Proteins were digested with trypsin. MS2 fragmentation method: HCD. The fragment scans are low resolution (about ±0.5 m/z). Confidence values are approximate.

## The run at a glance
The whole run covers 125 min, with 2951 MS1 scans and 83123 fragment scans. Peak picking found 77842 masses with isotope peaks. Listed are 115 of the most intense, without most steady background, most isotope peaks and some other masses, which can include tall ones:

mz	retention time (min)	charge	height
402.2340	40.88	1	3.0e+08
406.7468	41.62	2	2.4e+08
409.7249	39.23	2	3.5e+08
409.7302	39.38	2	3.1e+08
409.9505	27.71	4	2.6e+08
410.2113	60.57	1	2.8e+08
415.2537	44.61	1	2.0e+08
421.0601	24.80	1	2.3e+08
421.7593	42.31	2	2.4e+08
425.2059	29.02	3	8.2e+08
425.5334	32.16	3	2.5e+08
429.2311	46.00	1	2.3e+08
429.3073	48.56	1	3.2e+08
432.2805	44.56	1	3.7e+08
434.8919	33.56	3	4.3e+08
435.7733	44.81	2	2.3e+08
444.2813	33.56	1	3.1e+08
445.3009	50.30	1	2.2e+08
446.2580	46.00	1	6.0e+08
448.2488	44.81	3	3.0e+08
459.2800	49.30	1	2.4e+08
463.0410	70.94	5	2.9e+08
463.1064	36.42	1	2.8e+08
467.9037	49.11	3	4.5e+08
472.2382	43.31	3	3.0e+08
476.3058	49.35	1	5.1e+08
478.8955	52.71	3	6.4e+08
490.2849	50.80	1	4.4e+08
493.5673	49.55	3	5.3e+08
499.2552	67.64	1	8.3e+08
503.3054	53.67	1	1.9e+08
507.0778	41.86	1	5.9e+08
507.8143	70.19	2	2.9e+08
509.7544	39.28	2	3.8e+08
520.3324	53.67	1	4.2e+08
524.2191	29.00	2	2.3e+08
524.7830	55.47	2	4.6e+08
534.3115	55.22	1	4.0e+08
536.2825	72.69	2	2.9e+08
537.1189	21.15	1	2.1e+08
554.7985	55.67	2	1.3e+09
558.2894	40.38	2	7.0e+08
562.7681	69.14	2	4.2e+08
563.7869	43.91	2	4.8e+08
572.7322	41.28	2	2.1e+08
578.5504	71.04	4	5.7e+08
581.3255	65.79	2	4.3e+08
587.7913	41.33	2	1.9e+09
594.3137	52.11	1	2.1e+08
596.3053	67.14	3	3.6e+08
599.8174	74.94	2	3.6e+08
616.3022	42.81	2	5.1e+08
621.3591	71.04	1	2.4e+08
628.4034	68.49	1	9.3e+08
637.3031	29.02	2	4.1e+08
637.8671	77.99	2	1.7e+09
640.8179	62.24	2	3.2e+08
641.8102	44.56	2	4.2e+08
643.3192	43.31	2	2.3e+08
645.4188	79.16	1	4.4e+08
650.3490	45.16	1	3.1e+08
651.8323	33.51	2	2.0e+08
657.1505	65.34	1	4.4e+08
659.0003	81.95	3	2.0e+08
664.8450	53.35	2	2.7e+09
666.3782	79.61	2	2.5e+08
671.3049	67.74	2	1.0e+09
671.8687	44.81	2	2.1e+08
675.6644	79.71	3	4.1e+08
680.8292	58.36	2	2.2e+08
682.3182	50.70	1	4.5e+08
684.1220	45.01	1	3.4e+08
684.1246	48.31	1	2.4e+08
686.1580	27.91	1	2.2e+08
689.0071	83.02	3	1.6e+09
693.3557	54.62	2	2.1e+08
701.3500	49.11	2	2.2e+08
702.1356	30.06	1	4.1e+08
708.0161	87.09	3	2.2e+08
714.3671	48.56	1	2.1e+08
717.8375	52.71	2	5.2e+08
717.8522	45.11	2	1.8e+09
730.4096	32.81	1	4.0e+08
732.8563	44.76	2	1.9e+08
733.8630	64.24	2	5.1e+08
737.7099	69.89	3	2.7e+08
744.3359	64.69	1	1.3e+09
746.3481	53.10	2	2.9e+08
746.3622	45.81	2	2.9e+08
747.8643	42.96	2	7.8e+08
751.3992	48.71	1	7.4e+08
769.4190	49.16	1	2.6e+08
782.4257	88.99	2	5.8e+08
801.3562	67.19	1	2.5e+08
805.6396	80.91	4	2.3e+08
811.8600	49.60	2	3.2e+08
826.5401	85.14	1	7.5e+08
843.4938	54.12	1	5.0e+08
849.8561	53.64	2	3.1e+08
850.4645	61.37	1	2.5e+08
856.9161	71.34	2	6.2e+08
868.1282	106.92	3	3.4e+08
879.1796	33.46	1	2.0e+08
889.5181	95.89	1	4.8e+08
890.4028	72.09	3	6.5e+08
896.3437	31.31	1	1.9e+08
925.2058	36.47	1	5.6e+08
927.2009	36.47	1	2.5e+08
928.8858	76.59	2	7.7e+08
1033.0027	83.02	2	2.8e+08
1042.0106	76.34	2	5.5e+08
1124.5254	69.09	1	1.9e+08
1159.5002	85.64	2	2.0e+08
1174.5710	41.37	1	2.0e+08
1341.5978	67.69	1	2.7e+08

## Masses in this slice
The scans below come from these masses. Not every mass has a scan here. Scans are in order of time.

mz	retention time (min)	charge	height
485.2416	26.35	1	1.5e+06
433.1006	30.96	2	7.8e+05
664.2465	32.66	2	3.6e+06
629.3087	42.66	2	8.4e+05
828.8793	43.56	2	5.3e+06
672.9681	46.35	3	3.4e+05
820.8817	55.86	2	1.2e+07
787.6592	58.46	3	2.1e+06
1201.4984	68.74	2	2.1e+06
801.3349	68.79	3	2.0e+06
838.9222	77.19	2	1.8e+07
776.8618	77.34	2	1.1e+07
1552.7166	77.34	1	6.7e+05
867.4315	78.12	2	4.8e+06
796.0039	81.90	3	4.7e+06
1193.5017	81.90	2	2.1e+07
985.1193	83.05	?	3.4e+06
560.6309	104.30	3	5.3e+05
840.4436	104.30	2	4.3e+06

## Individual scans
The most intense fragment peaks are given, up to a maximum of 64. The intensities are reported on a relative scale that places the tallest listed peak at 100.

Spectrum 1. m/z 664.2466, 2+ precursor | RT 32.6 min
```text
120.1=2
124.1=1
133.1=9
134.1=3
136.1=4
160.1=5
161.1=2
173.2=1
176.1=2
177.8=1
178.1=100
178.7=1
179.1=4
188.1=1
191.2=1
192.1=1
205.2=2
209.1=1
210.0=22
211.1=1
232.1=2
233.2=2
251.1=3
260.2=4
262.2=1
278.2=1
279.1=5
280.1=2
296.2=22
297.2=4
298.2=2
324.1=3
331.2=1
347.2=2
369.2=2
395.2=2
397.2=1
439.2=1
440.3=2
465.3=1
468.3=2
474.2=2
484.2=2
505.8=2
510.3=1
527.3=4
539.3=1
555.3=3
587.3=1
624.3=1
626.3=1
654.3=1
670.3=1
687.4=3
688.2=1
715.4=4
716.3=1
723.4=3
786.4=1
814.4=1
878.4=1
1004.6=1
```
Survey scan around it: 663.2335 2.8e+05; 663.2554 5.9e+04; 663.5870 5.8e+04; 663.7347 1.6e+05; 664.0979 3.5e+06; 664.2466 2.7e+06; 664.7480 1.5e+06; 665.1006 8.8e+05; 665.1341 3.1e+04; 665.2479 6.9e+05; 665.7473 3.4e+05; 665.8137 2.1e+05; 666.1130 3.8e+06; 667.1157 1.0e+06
Proposed peptide: C(cam)YC(cam)DAAHC(cam)VAT
Posterior probability: 85%
Ion assignments:
| m/z | ion |
|---|---|
| 120.1 | y1 |
| 324.1 | b2 |
| 723.4 | b6-H2O |
| 133.1 | a1 |
| 296.2 | a2 |
| 136.1 | immonium Y |

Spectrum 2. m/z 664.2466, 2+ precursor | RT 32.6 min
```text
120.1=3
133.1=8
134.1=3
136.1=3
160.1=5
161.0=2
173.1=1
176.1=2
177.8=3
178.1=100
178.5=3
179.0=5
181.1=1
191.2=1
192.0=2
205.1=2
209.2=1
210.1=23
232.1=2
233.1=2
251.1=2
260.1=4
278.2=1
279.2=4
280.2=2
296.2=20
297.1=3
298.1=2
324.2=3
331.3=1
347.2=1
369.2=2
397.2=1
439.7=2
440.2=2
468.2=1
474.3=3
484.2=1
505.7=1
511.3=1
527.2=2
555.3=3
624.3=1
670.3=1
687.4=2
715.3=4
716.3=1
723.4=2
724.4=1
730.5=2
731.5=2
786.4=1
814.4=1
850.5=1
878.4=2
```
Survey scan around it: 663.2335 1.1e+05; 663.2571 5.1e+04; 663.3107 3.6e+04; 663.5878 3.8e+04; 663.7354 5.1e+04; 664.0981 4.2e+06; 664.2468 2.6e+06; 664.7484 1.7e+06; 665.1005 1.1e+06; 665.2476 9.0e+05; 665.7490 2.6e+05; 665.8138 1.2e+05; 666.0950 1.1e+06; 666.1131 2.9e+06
Proposed peptide: C(cam)YC(cam)DAAHC(cam)VAT
Posterior probability: 85%
Ion assignments:
| m/z | ion |
|---|---|
| 120.1 | y1 |
| 324.2 | b2 |
| 133.1 | a1 |
| 296.2 | a2 |
| 136.1 | immonium Y |

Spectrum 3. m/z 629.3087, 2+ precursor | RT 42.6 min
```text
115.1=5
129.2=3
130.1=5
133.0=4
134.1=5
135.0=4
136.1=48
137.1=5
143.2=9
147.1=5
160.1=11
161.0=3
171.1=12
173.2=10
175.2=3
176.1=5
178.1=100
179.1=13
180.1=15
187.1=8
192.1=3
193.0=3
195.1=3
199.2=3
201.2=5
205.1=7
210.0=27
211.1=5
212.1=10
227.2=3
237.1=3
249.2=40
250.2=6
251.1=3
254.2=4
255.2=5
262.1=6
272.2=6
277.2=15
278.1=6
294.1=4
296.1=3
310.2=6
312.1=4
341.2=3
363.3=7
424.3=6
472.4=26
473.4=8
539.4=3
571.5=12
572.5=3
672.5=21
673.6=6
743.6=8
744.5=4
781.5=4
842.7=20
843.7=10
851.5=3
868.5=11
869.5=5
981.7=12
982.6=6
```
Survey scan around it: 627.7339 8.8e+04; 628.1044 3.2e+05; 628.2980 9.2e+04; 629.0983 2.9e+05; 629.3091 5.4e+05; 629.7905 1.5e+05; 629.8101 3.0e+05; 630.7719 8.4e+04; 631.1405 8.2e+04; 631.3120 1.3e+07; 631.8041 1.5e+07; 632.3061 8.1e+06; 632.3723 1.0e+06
Proposed peptide: YLLSNQDNYK
Posterior probability: 95%
Ion assignments:
| m/z | ion |
|---|---|
| 147.1 | y1 |
| 310.2 | y2 |
| 424.3 | y3 |
| 539.4 | y4 |
| 781.5 | y6 |
| 868.5 | y7 |
| 981.7 | y8 |
| 277.2 | b2 |
| 129.2 | y1-H2O |
| 130.1 | y1-NH3 |
| 851.5 | y7-NH3 |
| 249.2 | a2 |
| 869.5 | y7 iso1 |
| 982.6 | y8 iso1 |

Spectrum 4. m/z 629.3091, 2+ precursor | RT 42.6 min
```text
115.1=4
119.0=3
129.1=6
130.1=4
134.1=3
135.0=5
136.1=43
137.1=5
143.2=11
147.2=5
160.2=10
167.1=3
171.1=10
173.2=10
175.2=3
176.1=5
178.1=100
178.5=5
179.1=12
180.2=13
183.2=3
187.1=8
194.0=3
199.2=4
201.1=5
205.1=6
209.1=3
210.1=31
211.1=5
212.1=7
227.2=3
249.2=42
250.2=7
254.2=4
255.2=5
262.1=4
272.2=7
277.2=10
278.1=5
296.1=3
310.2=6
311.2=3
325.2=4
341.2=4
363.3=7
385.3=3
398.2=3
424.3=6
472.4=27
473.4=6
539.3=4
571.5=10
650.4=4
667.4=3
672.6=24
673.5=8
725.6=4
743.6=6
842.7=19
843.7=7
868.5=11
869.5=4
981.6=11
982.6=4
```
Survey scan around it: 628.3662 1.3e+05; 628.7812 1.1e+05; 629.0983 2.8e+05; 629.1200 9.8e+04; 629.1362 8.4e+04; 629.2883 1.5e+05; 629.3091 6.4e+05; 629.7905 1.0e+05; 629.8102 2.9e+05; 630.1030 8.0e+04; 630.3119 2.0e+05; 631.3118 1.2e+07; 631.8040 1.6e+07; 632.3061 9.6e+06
Same precursor as scan 3 and at about the same time. Recurring here: scan 3's b2, y1, y2, y3, y4, y7 and y8.
Proposed peptide: YLLSNQDNYK
Posterior probability: 95%
Ion assignments:
| m/z | ion |
|---|---|
| 147.2 | y1 |
| 310.2 | y2 |
| 424.3 | y3 |
| 539.3 | y4 |
| 667.4 | y5 |
| 868.5 | y7 |
| 981.6 | y8 |
| 277.2 | b2 |
| 129.1 | y1-H2O |
| 650.4 | y5-NH3 |
| 249.2 | a2 |
| 869.5 | y7 iso1 |
| 982.6 | y8 iso1 |

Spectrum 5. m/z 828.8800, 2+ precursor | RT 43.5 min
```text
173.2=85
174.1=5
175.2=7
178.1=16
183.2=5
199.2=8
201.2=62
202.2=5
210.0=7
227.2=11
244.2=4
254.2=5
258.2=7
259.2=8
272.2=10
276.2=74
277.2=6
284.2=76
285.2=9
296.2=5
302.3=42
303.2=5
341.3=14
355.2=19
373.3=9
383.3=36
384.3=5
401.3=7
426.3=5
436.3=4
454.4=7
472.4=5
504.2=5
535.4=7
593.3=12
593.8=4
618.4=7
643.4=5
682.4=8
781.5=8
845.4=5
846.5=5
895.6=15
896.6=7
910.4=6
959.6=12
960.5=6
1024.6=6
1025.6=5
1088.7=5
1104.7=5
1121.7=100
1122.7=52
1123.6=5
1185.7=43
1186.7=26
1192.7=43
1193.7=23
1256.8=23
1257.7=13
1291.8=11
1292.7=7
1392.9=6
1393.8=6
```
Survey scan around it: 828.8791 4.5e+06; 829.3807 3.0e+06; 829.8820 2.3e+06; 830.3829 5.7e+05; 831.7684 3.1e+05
Proposed peptide: SITVAPENYM(ox)GSDTR
Posterior probability: 99%
Ion assignments:
| m/z | ion |
|---|---|
| 175.2 | y1 |
| 276.2 | y2 |
| 535.4 | y5 |
| 682.4 | y6 |
| 845.4 | y7 |
| 959.6 | y8 |
| 1088.7 | y9 |
| 1185.7 | y10 |
| 593.3 | y10 2+ |
| 1256.8 | y11 |
| 201.2 | b2 |
| 302.3 | b3 |
| 401.3 | b4 |
| 472.4 | b5 |
| 258.2 | y2-H2O |
| 259.2 | y2-NH3 |
| 183.2 | b2-H2O |
| 284.2 | b3-H2O |
| 383.3 | b4-H2O |
| 454.4 | b5-H2O |
| 1104.7 | b10-H2O |
| 173.2 | a2 |
| 373.3 | y3-H2O or a4 |
| 384.3 | b4-H2O iso1 |
| 960.5 | y8 iso1 |
| 1186.7 | y10 iso1 |
| 1257.7 | y11 iso1 |

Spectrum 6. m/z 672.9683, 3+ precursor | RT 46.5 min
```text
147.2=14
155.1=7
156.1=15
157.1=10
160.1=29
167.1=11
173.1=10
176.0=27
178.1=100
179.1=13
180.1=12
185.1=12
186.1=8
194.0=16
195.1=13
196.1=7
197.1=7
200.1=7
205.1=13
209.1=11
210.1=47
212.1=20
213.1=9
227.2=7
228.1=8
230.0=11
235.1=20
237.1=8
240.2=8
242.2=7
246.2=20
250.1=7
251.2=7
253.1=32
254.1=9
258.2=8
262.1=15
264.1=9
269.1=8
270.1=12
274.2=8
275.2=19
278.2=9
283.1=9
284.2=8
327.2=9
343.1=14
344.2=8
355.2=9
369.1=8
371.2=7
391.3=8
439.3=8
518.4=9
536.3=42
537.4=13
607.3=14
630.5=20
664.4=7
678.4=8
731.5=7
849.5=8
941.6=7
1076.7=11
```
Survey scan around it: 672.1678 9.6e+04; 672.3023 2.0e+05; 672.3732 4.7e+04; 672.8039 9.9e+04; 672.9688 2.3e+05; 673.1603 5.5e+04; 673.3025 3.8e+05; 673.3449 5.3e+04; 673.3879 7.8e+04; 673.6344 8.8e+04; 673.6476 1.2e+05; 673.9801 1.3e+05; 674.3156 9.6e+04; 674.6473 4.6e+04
Proposed peptide: ETC(cam)NC(cam)LYNINAKPGEPH
Posterior probability: 90%
Ion assignments:
| m/z | ion |
|---|---|
| 156.1 | y1 |
| 253.1 | y2 |
| 439.3 | y4 |
| 536.3 | y5 |
| 664.4 | y6 |
| 849.5 | y8 |
| 1076.7 | y10 |
| 391.3 | b3 |
| 235.1 | y2-H2O |
| 537.4 | y5 iso1 |

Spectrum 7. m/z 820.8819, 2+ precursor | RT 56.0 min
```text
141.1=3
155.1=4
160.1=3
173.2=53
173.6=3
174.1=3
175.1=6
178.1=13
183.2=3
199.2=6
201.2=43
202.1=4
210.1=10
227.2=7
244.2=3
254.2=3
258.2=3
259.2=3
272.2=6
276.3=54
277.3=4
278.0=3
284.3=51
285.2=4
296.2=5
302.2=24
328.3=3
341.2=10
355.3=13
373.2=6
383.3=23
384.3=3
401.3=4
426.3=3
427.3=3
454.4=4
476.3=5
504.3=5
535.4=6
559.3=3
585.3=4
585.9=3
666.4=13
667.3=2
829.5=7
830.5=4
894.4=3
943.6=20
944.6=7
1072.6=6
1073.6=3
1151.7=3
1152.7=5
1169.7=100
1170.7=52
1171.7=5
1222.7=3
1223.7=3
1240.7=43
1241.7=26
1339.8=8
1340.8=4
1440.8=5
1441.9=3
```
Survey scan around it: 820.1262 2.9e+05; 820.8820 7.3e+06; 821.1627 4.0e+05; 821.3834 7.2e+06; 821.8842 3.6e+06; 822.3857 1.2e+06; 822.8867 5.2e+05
Compared with scan 5, the neutral mass is about 16.00 Da lighter. The peaks in common include that scan's b2, b3, b4, y1, y2 and y5. Shifted by that mass: that scan's y6 to 666.4, y7 to 829.5, y8 to 943.6, y9 to 1072.6, y10 to 1169.7.
Proposed peptide: SITVAPENYMGSDTR
Posterior probability: 99%
Ion assignments:
| m/z | ion |
|---|---|
| 175.1 | y1 |
| 276.3 | y2 |
| 535.4 | y5 |
| 666.4 | y6 |
| 829.5 | y7 |
| 943.6 | y8 |
| 1072.6 | y9 |
| 1169.7 | y10 |
| 585.3 | y10 2+ |
| 1240.7 | y11 |
| 1339.8 | y12 |
| 1440.8 | y13 |
| 201.2 | b2 |
| 302.2 | b3 |
| 401.3 | b4 |
| 258.2 | y2-H2O |
| 1151.7 | y10-H2O |
| 1152.7 | y10-NH3 |
| 183.2 | b2-H2O |
| 284.3 | b3-H2O |
| 383.3 | b4-H2O |
| 454.4 | b5-H2O |
| 173.2 | a2 |
| 384.3 | b4-H2O iso1 |
| 667.3 | y6 iso1 |
| 830.5 | y7 iso1 |
| 944.6 | y8 iso1 |
| 1073.6 | y9 iso1 |
| 1170.7 | y10 iso1 |
| 1241.7 | y11 iso1 |
| 1340.8 | y12 iso1 |
| 1441.9 | y13 iso1 |

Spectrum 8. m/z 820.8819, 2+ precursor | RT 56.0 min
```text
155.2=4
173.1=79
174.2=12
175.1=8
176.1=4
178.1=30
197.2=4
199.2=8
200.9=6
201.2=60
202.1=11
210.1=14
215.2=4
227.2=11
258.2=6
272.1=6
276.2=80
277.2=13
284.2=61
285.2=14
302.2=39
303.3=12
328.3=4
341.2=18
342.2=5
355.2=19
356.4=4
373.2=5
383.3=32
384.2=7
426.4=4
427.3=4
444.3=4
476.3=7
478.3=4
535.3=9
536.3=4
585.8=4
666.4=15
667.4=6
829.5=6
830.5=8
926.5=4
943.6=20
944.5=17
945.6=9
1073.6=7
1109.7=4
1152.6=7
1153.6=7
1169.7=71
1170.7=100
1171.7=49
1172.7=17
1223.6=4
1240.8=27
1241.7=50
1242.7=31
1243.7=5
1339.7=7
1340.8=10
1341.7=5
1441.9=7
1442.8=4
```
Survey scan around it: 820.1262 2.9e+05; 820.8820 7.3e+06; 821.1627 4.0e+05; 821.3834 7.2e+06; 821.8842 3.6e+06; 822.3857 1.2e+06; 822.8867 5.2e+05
The same precursor as scan 7 and at about the same time. Recurring here: that scan's y2, y5, y6, y7, y8, y10, y11 and y12.
Proposed peptide: SITVAPENYMGSDTR
Posterior probability: 99%
Ion assignments:
| m/z | ion |
|---|---|
| 276.2 | y2 |
| 478.3 | y4 |
| 535.3 | y5 |
| 666.4 | y6 |
| 829.5 | y7 |
| 943.6 | y8 |
| 1169.7 | y10 |
| 1240.8 | y11 |
| 1339.7 | y12 |
| 201.2 | b2 |
| 302.2 | b3 |
| 258.2 | y2-H2O |
| 926.5 | y8-NH3 |
| 1152.6 | y10-NH3 |
| 1223.6 | y11-NH3 |
| 284.2 | b3-H2O |
| 383.3 | b4-H2O |
| 173.1 | a2 |
| 444.3 | a5 |
| 384.2 | b4-H2O iso1 |
| 536.3 | y5 iso1 |
| 667.4 | y6 iso1 |

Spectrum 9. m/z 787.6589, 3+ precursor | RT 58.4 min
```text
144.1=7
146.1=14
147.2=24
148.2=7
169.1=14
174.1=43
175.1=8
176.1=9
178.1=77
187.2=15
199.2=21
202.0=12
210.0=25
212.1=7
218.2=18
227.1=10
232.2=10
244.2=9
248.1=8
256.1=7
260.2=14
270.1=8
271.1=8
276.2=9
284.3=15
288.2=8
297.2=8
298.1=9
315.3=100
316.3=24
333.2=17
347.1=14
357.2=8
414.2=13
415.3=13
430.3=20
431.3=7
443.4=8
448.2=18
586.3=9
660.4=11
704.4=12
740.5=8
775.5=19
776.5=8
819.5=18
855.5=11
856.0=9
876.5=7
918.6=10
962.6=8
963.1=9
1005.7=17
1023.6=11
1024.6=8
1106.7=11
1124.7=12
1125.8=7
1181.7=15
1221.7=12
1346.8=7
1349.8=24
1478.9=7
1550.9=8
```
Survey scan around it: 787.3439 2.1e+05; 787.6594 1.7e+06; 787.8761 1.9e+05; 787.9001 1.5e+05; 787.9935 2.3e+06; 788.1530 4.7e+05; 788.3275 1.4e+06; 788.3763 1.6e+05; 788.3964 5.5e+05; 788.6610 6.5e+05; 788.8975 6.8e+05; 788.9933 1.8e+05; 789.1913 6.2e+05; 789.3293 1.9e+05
Proposed peptide: GGSGGGGGSSGGSYGGSSGGGRGGSSSGGGGV
Posterior probability: 60%
Ion assignments:
| m/z | ion |
|---|---|
| 232.2 | y3 |
| 1023.6 | y27 2+ |
| 202.0 | b3 |
| 430.3 | b7 |
| 775.5 | b12 |
| 298.1 | b5-H2O |
| 174.1 | a3 |
| 431.3 | b7 iso1 |
| 776.5 | b12 iso1 |

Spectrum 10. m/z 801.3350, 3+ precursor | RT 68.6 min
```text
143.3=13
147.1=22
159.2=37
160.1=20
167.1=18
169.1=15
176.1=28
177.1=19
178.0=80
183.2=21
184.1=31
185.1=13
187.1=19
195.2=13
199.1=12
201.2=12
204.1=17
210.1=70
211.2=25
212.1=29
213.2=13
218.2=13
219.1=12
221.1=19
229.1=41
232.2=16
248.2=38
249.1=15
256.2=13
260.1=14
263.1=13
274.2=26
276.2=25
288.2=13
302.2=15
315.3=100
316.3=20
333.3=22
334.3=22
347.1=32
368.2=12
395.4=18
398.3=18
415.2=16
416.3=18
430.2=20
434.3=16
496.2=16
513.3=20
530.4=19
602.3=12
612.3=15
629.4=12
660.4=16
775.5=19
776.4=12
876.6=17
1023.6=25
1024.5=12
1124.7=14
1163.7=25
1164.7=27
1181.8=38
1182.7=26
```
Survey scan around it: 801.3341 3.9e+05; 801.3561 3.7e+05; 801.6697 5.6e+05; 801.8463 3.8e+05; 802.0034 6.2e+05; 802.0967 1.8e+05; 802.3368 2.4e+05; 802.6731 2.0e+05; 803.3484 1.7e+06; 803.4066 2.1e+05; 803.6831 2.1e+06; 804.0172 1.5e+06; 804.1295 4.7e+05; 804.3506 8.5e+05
Proposed peptide: NNWDVC(cam)ADM(ox)VGTFTDTEDPAK
Posterior probability: 99%
Ion assignments:
| m/z | ion |
|---|---|
| 147.1 | y1 |
| 218.2 | y2 |
| 315.3 | y3 |
| 430.2 | y4 |
| 660.4 | y6 |
| 775.5 | y7 |
| 876.6 | y8 |
| 1023.6 | y9 |
| 1124.7 | y10 |
| 1181.8 | y11 |
| 229.1 | b2 |
| 415.2 | b3 |
| 530.4 | b4 |
| 629.4 | b5 |
| 398.3 | b3-NH3 |
| 513.3 | b4-NH3 |
| 612.3 | b5-NH3 |
| 602.3 | b10-H2O 2+ |
| 201.2 | a2 or y2-NH3 |
| 159.2 | immonium W |
| 776.4 | y7 iso1 |
| 1024.5 | y9 iso1 |
| 1182.7 | y11 iso1 |

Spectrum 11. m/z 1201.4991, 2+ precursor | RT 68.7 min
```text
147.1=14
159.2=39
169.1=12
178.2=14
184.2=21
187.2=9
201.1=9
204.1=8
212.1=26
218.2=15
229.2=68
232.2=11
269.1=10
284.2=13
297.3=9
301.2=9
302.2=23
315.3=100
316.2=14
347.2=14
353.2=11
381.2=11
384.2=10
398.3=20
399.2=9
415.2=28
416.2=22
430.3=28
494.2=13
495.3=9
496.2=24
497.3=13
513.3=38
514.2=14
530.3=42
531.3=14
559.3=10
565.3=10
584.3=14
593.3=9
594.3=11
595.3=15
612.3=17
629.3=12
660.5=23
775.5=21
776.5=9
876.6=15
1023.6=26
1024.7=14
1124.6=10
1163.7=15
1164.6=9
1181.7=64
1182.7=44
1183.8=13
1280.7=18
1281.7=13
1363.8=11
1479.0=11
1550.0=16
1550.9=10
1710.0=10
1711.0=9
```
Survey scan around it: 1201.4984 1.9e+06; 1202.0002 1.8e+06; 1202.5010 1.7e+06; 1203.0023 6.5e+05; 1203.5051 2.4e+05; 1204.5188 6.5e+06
The same neutral mass as scan 10, in a different charge state and at about the same time. Shared peaks include scan 10's y3, y4, y6, y7, y8, y9, y10 and y11.
Proposed peptide: NNWDVC(cam)ADM(ox)VGTFTDTEDPAK
Posterior probability: 99%
Ion assignments:
| m/z | ion |
|---|---|
| 147.1 | y1 |
| 218.2 | y2 |
| 315.3 | y3 |
| 430.3 | y4 |
| 559.3 | y5 |
| 660.5 | y6 |
| 775.5 | y7 |
| 876.6 | y8 |
| 1023.6 | y9 |
| 1124.6 | y10 |
| 1181.7 | y11 |
| 1280.7 | y12 |
| 229.2 | b2 |
| 415.2 | b3 |
| 530.3 | b4 |
| 629.3 | b5 |
| 297.3 | y3-H2O |
| 398.3 | b3-NH3 |
| 513.3 | b4-NH3 |
| 612.3 | b5-NH3 |
| 159.2 | immonium W |
| 514.2 | b4-NH3 iso1 |
| 531.3 | b4 iso1 |
| 776.5 | y7 iso1 |
| 1024.7 | y9 iso1 |
| 1182.7 | y11 iso1 |
| 1281.7 | y12 iso1 |

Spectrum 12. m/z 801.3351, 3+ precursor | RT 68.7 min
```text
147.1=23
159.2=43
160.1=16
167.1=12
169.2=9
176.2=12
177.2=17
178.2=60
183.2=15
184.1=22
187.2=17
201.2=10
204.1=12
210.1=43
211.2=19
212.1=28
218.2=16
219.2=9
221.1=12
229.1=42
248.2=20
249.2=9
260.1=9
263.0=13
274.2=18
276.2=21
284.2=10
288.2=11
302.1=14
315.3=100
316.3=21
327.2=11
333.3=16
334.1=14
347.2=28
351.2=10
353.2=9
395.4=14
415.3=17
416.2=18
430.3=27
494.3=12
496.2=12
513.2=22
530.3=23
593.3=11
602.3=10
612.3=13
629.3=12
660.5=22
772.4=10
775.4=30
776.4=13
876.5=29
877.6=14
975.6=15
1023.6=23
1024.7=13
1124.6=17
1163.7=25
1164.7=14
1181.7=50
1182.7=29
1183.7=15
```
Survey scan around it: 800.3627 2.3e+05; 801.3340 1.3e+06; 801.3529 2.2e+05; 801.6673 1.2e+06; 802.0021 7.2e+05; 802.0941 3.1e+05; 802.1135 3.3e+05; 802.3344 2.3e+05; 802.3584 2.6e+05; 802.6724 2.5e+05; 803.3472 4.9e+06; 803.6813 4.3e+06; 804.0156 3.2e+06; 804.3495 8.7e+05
The same neutral mass as scan 11, at another charge and at about the same time. The peaks in common include scan 11's y3, y4, y6, y7, y8, y9, y10 and y11.
Proposed peptide: NNWDVC(cam)ADM(ox)VGTFTDTEDPAK
Posterior probability: 99%
Ion assignments:
| m/z | ion |
|---|---|
| 147.1 | y1 |
| 218.2 | y2 |
| 315.3 | y3 |
| 430.3 | y4 |
| 660.5 | y6 |
| 775.4 | y7 |
| 876.5 | y8 |
| 1023.6 | y9 |
| 1124.6 | y10 |
| 1181.7 | y11 |
| 229.1 | b2 |
| 415.3 | b3 |
| 530.3 | b4 |
| 629.3 | b5 |
| 975.6 | b8 |
| 212.1 | b2-NH3 |
| 612.3 | b5-NH3 |
| 602.3 | b10-H2O 2+ |
| 201.2 | a2 or y2-NH3 |
| 159.2 | immonium W |
| 776.4 | y7 iso1 |
| 877.6 | y8 iso1 |
| 1024.7 | y9 iso1 |
| 1182.7 | y11 iso1 |

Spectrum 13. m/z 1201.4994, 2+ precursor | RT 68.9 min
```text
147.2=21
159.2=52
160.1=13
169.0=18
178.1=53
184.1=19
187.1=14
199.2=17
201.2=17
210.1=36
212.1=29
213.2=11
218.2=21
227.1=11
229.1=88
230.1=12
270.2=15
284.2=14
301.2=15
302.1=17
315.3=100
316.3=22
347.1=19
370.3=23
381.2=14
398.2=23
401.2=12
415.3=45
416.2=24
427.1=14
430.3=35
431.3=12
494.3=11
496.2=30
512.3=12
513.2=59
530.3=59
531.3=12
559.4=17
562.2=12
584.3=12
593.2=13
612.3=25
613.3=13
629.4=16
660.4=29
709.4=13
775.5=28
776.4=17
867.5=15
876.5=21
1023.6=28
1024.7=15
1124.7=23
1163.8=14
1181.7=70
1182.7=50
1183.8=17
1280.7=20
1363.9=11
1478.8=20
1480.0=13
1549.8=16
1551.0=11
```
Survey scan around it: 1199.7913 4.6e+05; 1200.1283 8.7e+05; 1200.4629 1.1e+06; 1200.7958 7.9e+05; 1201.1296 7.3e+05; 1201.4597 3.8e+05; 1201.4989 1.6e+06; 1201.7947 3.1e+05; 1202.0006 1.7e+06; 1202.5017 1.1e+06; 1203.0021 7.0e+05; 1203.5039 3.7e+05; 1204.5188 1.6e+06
Same precursor as scan 11 and at about the same time. Recurring here: that scan's y5, y6, y7, y8, y9, y10, y11 and y12.
Proposed peptide: NNWDVC(cam)ADM(ox)VGTFTDTEDPAK
Posterior probability: 99%
Ion assignments:
| m/z | ion |
|---|---|
| 147.2 | y1 |
| 218.2 | y2 |
| 315.3 | y3 |
| 430.3 | y4 |
| 559.4 | y5 |
| 660.4 | y6 |
| 775.5 | y7 |
| 876.5 | y8 |
| 1023.6 | y9 |
| 1124.7 | y10 |
| 1181.7 | y11 |
| 1280.7 | y12 |
| 229.1 | b2 |
| 415.3 | b3 |
| 530.3 | b4 |
| 629.4 | b5 |
| 212.1 | b2-NH3 |
| 398.2 | b3-NH3 |
| 512.3 | b4-H2O |
| 513.2 | b4-NH3 |
| 612.3 | b5-NH3 |
| 201.2 | a2 or y2-NH3 |
| 159.2 | immonium W |
| 431.3 | y4 iso1 |
| 531.3 | b4 iso1 |
| 613.3 | b5-NH3 iso1 |
| 776.4 | y7 iso1 |
| 1024.7 | y9 iso1 |
| 1182.7 | y11 iso1 |

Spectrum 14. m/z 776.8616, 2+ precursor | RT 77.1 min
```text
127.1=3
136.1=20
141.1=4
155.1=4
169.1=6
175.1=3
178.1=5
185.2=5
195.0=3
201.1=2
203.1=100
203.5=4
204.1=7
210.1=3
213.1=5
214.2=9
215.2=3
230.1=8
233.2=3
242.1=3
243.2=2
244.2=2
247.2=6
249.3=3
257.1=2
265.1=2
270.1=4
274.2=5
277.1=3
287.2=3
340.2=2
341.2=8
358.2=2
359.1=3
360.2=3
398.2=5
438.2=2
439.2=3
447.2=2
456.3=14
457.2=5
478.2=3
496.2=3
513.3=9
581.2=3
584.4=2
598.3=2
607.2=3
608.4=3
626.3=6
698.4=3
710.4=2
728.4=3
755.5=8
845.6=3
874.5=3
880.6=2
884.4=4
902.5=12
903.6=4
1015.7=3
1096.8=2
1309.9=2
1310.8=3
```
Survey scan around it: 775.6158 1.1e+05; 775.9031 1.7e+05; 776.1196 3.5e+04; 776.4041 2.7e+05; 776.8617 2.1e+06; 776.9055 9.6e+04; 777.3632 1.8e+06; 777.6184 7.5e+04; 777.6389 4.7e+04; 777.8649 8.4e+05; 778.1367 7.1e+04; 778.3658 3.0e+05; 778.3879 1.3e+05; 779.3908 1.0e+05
Proposed peptide: GPDQDIEFIYTAPS
Posterior probability: 99%
Ion assignments:
| m/z | ion |
|---|---|
| 203.1 | y2 |
| 274.2 | y3 |
| 155.1 | b2 |
| 270.1 | b3 |
| 398.2 | b4 |
| 513.3 | b5 |
| 626.3 | b6 |
| 755.5 | b7 |
| 902.5 | b8 |
| 496.2 | b5-NH3 |
| 884.4 | b8-H2O |
| 127.1 | a2 |
| 242.1 | a3 |
| 598.3 | a6 |
| 136.1 | immonium Y |
| 903.6 | b8 iso1 |

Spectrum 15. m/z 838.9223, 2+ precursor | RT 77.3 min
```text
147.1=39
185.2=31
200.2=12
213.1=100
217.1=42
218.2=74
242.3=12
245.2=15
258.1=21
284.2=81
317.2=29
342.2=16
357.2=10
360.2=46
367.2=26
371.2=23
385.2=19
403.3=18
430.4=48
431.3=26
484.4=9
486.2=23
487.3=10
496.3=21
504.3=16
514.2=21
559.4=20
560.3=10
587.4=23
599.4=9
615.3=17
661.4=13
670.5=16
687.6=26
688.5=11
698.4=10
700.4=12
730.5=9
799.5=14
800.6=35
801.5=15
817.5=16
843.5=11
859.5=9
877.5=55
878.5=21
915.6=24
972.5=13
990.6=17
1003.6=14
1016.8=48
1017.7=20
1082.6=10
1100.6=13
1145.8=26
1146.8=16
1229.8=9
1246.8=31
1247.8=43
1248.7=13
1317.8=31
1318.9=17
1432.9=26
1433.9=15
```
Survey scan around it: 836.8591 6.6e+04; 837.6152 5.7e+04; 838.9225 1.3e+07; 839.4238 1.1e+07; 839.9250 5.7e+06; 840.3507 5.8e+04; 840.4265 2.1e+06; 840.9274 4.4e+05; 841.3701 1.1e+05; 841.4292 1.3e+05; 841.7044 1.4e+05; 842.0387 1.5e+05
Proposed peptide: FPDATETDLQELVAK
Posterior probability: 99%
Ion assignments:
| m/z | ion |
|---|---|
| 147.1 | y1 |
| 218.2 | y2 |
| 317.2 | y3 |
| 430.4 | y4 |
| 559.4 | y5 |
| 687.6 | y6 |
| 800.6 | y7 |
| 915.6 | y8 |
| 1016.8 | y9 |
| 1145.8 | y10 |
| 1246.8 | y11 |
| 1317.8 | y12 |
| 1432.9 | y13 |
| 245.2 | b2 |
| 360.2 | b3 |
| 661.4 | b6 |
| 877.5 | b8 |
| 990.6 | b9 |
| 1247.8 | b11 |
| 200.2 | y2-H2O |
| 670.5 | y6-NH3 |
| 342.2 | b3-H2O |
| 514.2 | b5-H2O |
| 859.5 | b8-H2O |
| 972.5 | b9-H2O |
| 1100.6 | b10-H2O |
| 217.1 | a2 |
| 403.3 | a4 |
| 504.3 | a5 |
| 1229.8 | y11-NH3 or b11-H2O |
| 688.5 | y6 iso1 |
| 801.5 | y7 iso1 |
| 878.5 | b8 iso1 |
| 1017.7 | y9 iso1 |
| 1146.8 | y10 iso1 |
| 1248.7 | b11 iso1 |
| 1318.9 | y12 iso1 |
| 1433.9 | y13 iso1 |

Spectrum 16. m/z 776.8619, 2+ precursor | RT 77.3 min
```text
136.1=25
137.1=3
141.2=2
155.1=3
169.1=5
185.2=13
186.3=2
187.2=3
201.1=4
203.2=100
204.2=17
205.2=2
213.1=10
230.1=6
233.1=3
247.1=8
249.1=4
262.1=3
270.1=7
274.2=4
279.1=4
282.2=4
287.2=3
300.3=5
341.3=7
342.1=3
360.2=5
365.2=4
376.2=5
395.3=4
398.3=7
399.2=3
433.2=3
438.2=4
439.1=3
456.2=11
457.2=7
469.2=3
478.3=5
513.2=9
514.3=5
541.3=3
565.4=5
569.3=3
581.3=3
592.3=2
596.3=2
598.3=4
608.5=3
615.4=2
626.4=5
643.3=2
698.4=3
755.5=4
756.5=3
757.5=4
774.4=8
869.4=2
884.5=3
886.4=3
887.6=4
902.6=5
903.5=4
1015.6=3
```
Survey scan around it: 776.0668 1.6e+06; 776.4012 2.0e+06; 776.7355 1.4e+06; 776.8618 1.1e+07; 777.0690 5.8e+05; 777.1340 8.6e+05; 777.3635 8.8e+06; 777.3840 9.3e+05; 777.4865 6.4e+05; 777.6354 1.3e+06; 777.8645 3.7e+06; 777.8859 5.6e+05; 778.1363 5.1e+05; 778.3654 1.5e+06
Same precursor as scan 14 and at about the same time. Recurring here: scan 14's b3, b4, b5, b6, b7, b8, y2 and y3.
Proposed peptide: GPDQDIEFIYTAPS
Posterior probability: 99%
Ion assignments:
| m/z | ion |
|---|---|
| 203.2 | y2 |
| 274.2 | y3 |
| 155.1 | b2 |
| 270.1 | b3 |
| 398.3 | b4 |
| 513.2 | b5 |
| 626.4 | b6 |
| 755.5 | b7 |
| 902.6 | b8 |
| 1015.6 | b9 |
| 185.2 | y2-H2O |
| 884.5 | b8-H2O |
| 598.3 | a6 |
| 136.1 | immonium Y |
| 903.5 | b8 iso1 |

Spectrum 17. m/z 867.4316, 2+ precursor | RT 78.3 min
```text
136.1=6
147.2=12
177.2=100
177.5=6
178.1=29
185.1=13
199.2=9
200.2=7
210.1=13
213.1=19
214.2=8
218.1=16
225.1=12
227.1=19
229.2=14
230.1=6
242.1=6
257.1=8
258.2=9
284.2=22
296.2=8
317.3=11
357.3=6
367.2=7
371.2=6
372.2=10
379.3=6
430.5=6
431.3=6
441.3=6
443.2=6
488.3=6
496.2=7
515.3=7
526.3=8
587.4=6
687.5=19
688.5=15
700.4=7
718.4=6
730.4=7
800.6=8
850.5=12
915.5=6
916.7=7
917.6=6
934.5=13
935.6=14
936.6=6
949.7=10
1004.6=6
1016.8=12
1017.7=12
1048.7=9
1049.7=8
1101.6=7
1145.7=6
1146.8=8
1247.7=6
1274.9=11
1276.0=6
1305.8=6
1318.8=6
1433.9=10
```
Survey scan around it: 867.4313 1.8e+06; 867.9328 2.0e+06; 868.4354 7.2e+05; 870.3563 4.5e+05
Compared with scan 15, this peptide measures about 57.02 Da heavier. The peaks in common include scan 15's y2, y3, y4, y6, y7, y8, y9 and y10. Moved by the same mass: scan 15's b6 to 718.4, b8 to 934.5.
Proposed peptide: (cam)-FPDATETDLQELVAK
Posterior probability: 65%
Close rivals: FPD(cam)ATETDLQELVAK (confidence 5%)
The fragments leave the site open.
Ion assignments (first sequence):
| m/z | ion |
|---|---|
| 147.2 | y1 |
| 218.1 | y2 |
| 317.3 | y3 |
| 430.5 | y4 |
| 687.5 | y6 |
| 800.6 | y7 |
| 915.5 | y8 |
| 1016.8 | y9 |
| 1145.7 | y10 |
| 488.3 | b4 |
| 718.4 | b6 |
| 934.5 | b8 |
| 284.2 | b2-H2O |
| 700.4 | b6-H2O |
| 177.2 | a1 |

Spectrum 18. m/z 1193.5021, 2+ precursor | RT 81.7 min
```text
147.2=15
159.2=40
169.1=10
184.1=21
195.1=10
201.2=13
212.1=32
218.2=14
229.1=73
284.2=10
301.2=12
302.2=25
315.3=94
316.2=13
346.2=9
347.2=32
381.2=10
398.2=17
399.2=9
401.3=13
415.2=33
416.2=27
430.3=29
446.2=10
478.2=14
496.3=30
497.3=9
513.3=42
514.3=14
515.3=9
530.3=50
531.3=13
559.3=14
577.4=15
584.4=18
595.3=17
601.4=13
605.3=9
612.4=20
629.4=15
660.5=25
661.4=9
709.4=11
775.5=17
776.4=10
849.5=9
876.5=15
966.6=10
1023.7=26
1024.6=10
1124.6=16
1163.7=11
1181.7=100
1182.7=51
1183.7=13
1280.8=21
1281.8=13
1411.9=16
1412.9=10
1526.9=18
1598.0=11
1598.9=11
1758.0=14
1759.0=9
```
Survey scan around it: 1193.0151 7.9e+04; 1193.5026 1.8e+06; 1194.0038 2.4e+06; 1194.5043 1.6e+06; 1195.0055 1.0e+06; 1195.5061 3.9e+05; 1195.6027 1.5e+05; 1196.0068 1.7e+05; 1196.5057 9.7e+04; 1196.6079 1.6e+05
Compared with scan 10, this peptide measures about 15.99 Da lighter. The peaks in common include scan 10's y3, y4, y6, y7, y8, y9, y10 and y11.
Proposed peptide: NNWDVC(cam)ADMVGTFTDTEDPAK
Posterior probability: 99%
Ion assignments:
| m/z | ion |
|---|---|
| 147.2 | y1 |
| 218.2 | y2 |
| 315.3 | y3 |
| 430.3 | y4 |
| 559.3 | y5 |
| 660.5 | y6 |
| 775.5 | y7 |
| 876.5 | y8 |
| 1023.7 | y9 |
| 1124.6 | y10 |
| 1181.7 | y11 |
| 1280.8 | y12 |
| 1411.9 | y13 |
| 1526.9 | y14 |
| 1758.0 | y16 |
| 229.1 | b2 |
| 415.2 | b3 |
| 530.3 | b4 |
| 629.4 | b5 |
| 1163.7 | y11-H2O |
| 212.1 | b2-NH3 |
| 398.2 | b3-NH3 |
| 513.3 | b4-NH3 |
| 612.4 | b5-NH3 |
| 601.4 | a5 |
| 201.2 | a2 or y2-NH3 |
| 159.2 | immonium W |
| 514.3 | b4-NH3 iso1 |
| 531.3 | b4 iso1 |
| 661.4 | y6 iso1 |
| 776.4 | y7 iso1 |
| 1024.6 | y9 iso1 |
| 1182.7 | y11 iso1 |
| 1281.8 | y12 iso1 |
| 1412.9 | y13 iso1 |
| 1759.0 | y16 iso1 |

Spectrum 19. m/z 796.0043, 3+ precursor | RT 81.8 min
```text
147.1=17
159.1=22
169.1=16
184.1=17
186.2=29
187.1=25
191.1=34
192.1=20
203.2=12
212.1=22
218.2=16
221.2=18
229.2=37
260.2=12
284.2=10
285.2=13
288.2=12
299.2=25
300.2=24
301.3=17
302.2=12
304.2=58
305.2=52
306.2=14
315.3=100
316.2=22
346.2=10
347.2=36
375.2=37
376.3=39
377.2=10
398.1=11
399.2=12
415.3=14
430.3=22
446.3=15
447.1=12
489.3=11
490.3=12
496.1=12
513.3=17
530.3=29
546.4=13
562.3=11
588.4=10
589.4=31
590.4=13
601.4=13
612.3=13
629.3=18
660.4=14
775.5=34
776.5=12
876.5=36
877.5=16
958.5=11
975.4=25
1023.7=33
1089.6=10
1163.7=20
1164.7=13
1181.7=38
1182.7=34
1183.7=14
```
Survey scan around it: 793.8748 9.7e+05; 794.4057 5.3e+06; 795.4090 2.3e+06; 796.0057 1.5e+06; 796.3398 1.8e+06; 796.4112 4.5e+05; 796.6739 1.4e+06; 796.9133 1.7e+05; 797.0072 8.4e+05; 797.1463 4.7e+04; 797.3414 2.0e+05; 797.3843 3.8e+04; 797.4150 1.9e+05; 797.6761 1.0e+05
Same neutral mass as scan 18, in a different charge state and at about the same time. Recurring here: scan 18's y2, y3, y4, y6, y7, y8, y9 and y11.
Proposed peptide: NNWDVC(cam)ADMVGTFTDTEDPAK
Posterior probability: 99%
Ion assignments:
| m/z | ion |
|---|---|
| 147.1 | y1 |
| 218.2 | y2 |
| 315.3 | y3 |
| 430.3 | y4 |
| 660.4 | y6 |
| 775.5 | y7 |
| 876.5 | y8 |
| 1023.7 | y9 |
| 1181.7 | y11 |
| 229.2 | b2 |
| 415.3 | b3 |
| 530.3 | b4 |
| 629.3 | b5 |
| 975.4 | b8 |
| 212.1 | b2-NH3 |
| 513.3 | b4-NH3 |
| 612.3 | b5-NH3 |
| 601.4 | a5 |
| 159.1 | immonium W |
| 776.5 | y7 iso1 |
| 877.5 | y8 iso1 |
| 1182.7 | y11 iso1 |

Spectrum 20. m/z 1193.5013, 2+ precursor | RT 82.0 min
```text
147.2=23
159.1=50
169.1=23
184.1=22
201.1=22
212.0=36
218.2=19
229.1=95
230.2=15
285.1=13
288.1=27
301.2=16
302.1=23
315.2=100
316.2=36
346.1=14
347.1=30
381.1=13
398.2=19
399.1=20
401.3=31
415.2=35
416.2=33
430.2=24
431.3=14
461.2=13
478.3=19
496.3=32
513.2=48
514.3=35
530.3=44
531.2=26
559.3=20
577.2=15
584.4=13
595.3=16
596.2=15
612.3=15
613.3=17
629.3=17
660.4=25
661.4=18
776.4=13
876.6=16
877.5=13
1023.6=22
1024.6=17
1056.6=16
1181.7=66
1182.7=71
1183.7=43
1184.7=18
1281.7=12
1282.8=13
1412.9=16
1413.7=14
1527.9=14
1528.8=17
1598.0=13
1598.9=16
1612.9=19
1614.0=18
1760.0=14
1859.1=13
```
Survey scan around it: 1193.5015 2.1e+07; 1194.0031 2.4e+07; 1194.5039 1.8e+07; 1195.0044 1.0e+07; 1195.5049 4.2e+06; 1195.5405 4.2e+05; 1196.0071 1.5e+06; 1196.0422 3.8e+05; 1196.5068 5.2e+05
The same precursor as scan 18 and at about the same time. Recurring here: that scan's y2, y3, y4, y5, y6, y8, y9 and y11.
Proposed peptide: NNWDVC(cam)ADMVGTFTDTEDPAK
Posterior probability: 99%
Ion assignments:
| m/z | ion |
|---|---|
| 147.2 | y1 |
| 218.2 | y2 |
| 315.2 | y3 |
| 430.2 | y4 |
| 559.3 | y5 |
| 660.4 | y6 |
| 876.6 | y8 |
| 1023.6 | y9 |
| 1181.7 | y11 |
| 229.1 | b2 |
| 415.2 | b3 |
| 530.3 | b4 |
| 629.3 | b5 |
| 212.0 | b2-NH3 |
| 398.2 | b3-NH3 |
| 513.2 | b4-NH3 |
| 612.3 | b5-NH3 |
| 201.1 | a2 or y2-NH3 |
| 159.1 | immonium W |
| 1024.6 | y9 iso1 |

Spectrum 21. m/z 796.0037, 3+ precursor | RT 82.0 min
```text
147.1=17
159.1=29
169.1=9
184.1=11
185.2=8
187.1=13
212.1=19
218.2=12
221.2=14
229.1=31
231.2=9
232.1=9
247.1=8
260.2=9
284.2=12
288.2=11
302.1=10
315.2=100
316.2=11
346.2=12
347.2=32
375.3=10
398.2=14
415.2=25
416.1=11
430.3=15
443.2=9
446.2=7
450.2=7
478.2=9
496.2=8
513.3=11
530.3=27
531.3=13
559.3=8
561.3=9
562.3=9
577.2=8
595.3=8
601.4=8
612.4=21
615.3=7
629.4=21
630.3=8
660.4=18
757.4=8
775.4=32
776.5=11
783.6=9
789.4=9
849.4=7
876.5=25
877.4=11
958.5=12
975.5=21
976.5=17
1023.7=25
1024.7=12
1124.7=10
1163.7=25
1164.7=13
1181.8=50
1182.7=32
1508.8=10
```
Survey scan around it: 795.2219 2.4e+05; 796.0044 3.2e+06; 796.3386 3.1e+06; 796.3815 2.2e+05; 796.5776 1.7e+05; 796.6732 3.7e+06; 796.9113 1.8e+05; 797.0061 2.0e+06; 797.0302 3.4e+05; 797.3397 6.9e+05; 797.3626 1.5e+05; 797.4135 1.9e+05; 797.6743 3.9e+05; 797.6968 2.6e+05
Same neutral mass as scan 18, at another charge and at about the same time. Recurring here: scan 18's y4, y5, y6, y7, y8, y9, y10 and y11.
Proposed peptide: NNWDVC(cam)ADMVGTFTDTEDPAK
Posterior probability: 99%
Ion assignments:
| m/z | ion |
|---|---|
| 147.1 | y1 |
| 218.2 | y2 |
| 315.2 | y3 |
| 430.3 | y4 |
| 559.3 | y5 |
| 660.4 | y6 |
| 775.4 | y7 |
| 876.5 | y8 |
| 1023.7 | y9 |
| 1124.7 | y10 |
| 1181.8 | y11 |
| 229.1 | b2 |
| 415.2 | b3 |
| 530.3 | b4 |
| 629.4 | b5 |
| 789.4 | b6 |
| 975.5 | b8 |
| 757.4 | y7-H2O |
| 212.1 | b2-NH3 |
| 398.2 | b3-NH3 |
| 513.3 | b4-NH3 |
| 612.4 | b5-NH3 |
| 601.4 | a5 |
| 159.1 | immonium W |
| 630.3 | b5 iso1 |
| 776.5 | y7 iso1 |
| 877.4 | y8 iso1 |
| 1024.7 | y9 iso1 |
| 1182.7 | y11 iso1 |

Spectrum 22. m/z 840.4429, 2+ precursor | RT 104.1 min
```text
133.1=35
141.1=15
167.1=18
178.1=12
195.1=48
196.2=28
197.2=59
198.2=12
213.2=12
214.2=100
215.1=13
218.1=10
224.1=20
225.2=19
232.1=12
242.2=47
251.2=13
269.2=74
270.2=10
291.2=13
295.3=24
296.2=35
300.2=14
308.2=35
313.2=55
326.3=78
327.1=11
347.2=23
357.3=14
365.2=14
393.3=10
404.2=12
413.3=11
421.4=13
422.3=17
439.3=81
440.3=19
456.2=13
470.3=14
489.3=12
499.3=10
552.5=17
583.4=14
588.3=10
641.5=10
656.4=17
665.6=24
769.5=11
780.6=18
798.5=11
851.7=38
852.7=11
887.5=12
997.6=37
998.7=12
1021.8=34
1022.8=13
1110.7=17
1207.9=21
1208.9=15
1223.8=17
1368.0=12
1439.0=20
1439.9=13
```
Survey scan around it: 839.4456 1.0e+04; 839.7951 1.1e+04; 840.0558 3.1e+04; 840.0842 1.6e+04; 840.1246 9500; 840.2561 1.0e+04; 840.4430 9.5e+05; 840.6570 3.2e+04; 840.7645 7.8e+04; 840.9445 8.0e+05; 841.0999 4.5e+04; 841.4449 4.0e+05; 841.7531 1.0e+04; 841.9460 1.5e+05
Proposed peptide: QLAC(cam)GEGLADLIIGHL
Posterior probability: 99%
Ion assignments:
| m/z | ion |
|---|---|
| 269.2 | y2 |
| 326.3 | y3 |
| 439.3 | y4 |
| 552.5 | y5 |
| 665.6 | y6 |
| 780.6 | y7 |
| 851.7 | y8 |
| 1021.8 | y10 |
| 1207.9 | y12 |
| 1368.0 | y13 |
| 1439.0 | y14 |
| 242.2 | b2 |
| 313.2 | b3 |
| 251.2 | y2-H2O |
| 308.2 | y3-H2O |
| 421.4 | y4-H2O |
| 224.1 | b2-H2O |
| 295.3 | b3-H2O |
| 296.2 | b3-NH3 |
| 456.2 | b4-NH3 |
| 641.5 | b6-H2O |
| 997.6 | b10-H2O |
| 1110.7 | b11-H2O |
| 1223.8 | b12-H2O |
| 214.2 | a2 |
| 440.3 | y4 iso1 |
| 852.7 | y8 iso1 |
| 998.7 | b10-H2O iso1 |
| 1022.8 | y10 iso1 |
| 1208.9 | y12 iso1 |
| 1439.9 | y14 iso1 |

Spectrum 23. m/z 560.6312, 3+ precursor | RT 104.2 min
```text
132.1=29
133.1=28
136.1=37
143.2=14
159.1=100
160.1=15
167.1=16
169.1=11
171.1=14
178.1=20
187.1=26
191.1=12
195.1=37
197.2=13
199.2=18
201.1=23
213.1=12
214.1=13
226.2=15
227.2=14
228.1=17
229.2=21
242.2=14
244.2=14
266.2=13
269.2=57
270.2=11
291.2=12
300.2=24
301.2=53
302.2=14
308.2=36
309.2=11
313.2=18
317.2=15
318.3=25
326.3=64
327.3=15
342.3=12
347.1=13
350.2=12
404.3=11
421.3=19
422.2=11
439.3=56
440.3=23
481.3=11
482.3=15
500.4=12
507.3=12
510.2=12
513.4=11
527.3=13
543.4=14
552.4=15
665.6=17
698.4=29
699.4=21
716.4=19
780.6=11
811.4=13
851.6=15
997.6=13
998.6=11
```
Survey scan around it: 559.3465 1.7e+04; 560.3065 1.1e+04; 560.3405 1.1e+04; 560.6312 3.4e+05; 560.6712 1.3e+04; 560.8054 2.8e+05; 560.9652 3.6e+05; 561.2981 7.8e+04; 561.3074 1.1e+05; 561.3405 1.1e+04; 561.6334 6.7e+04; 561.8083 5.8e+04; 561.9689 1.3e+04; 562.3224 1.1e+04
The same neutral mass as scan 22, at another charge and at about the same time. Recurring here: scan 22's b3, y2, y3, y4, y5, y6, y7 and y8.
Proposed peptide: QLAC(cam)GEGLADLIIGHL
Posterior probability: 99%
Ion assignments:
| m/z | ion |
|---|---|
| 132.1 | y1 |
| 269.2 | y2 |
| 326.3 | y3 |
| 439.3 | y4 |
| 552.4 | y5 |
| 665.6 | y6 |
| 780.6 | y7 |
| 851.6 | y8 |
| 242.2 | b2 |
| 313.2 | b3 |
| 716.4 | b7 |
| 308.2 | y3-H2O |
| 421.3 | y4-H2O |
| 811.4 | b8-H2O |
| 440.3 | y4 iso1 |

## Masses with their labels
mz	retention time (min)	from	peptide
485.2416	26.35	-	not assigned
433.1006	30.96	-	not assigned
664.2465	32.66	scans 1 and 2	C(cam)YC(cam)DAAHC(cam)VAT
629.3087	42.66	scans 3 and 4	YLLSNQDNYK
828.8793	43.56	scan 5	SITVAPENYM(ox)GSDTR
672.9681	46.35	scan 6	ETC(cam)NC(cam)LYNINAKPGEPH
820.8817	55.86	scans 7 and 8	SITVAPENYMGSDTR
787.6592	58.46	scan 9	GGSGGGGGSSGGSYGGSSGGGRGGSSSGGGGV (uncertain)
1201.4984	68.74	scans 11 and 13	NNWDVC(cam)ADM(ox)VGTFTDTEDPAK
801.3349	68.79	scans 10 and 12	NNWDVC(cam)ADM(ox)VGTFTDTEDPAK
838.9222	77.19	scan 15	FPDATETDLQELVAK
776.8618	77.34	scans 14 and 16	GPDQDIEFIYTAPS
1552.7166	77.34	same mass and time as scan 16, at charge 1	GPDQDIEFIYTAPS
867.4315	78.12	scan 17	(cam)-FPDATETDLQELVAK (uncertain)
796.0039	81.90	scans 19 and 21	NNWDVC(cam)ADMVGTFTDTEDPAK
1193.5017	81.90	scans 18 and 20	NNWDVC(cam)ADMVGTFTDTEDPAK
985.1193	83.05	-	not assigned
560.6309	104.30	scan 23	QLAC(cam)GEGLADLIIGHL
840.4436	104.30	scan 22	QLAC(cam)GEGLADLIIGHL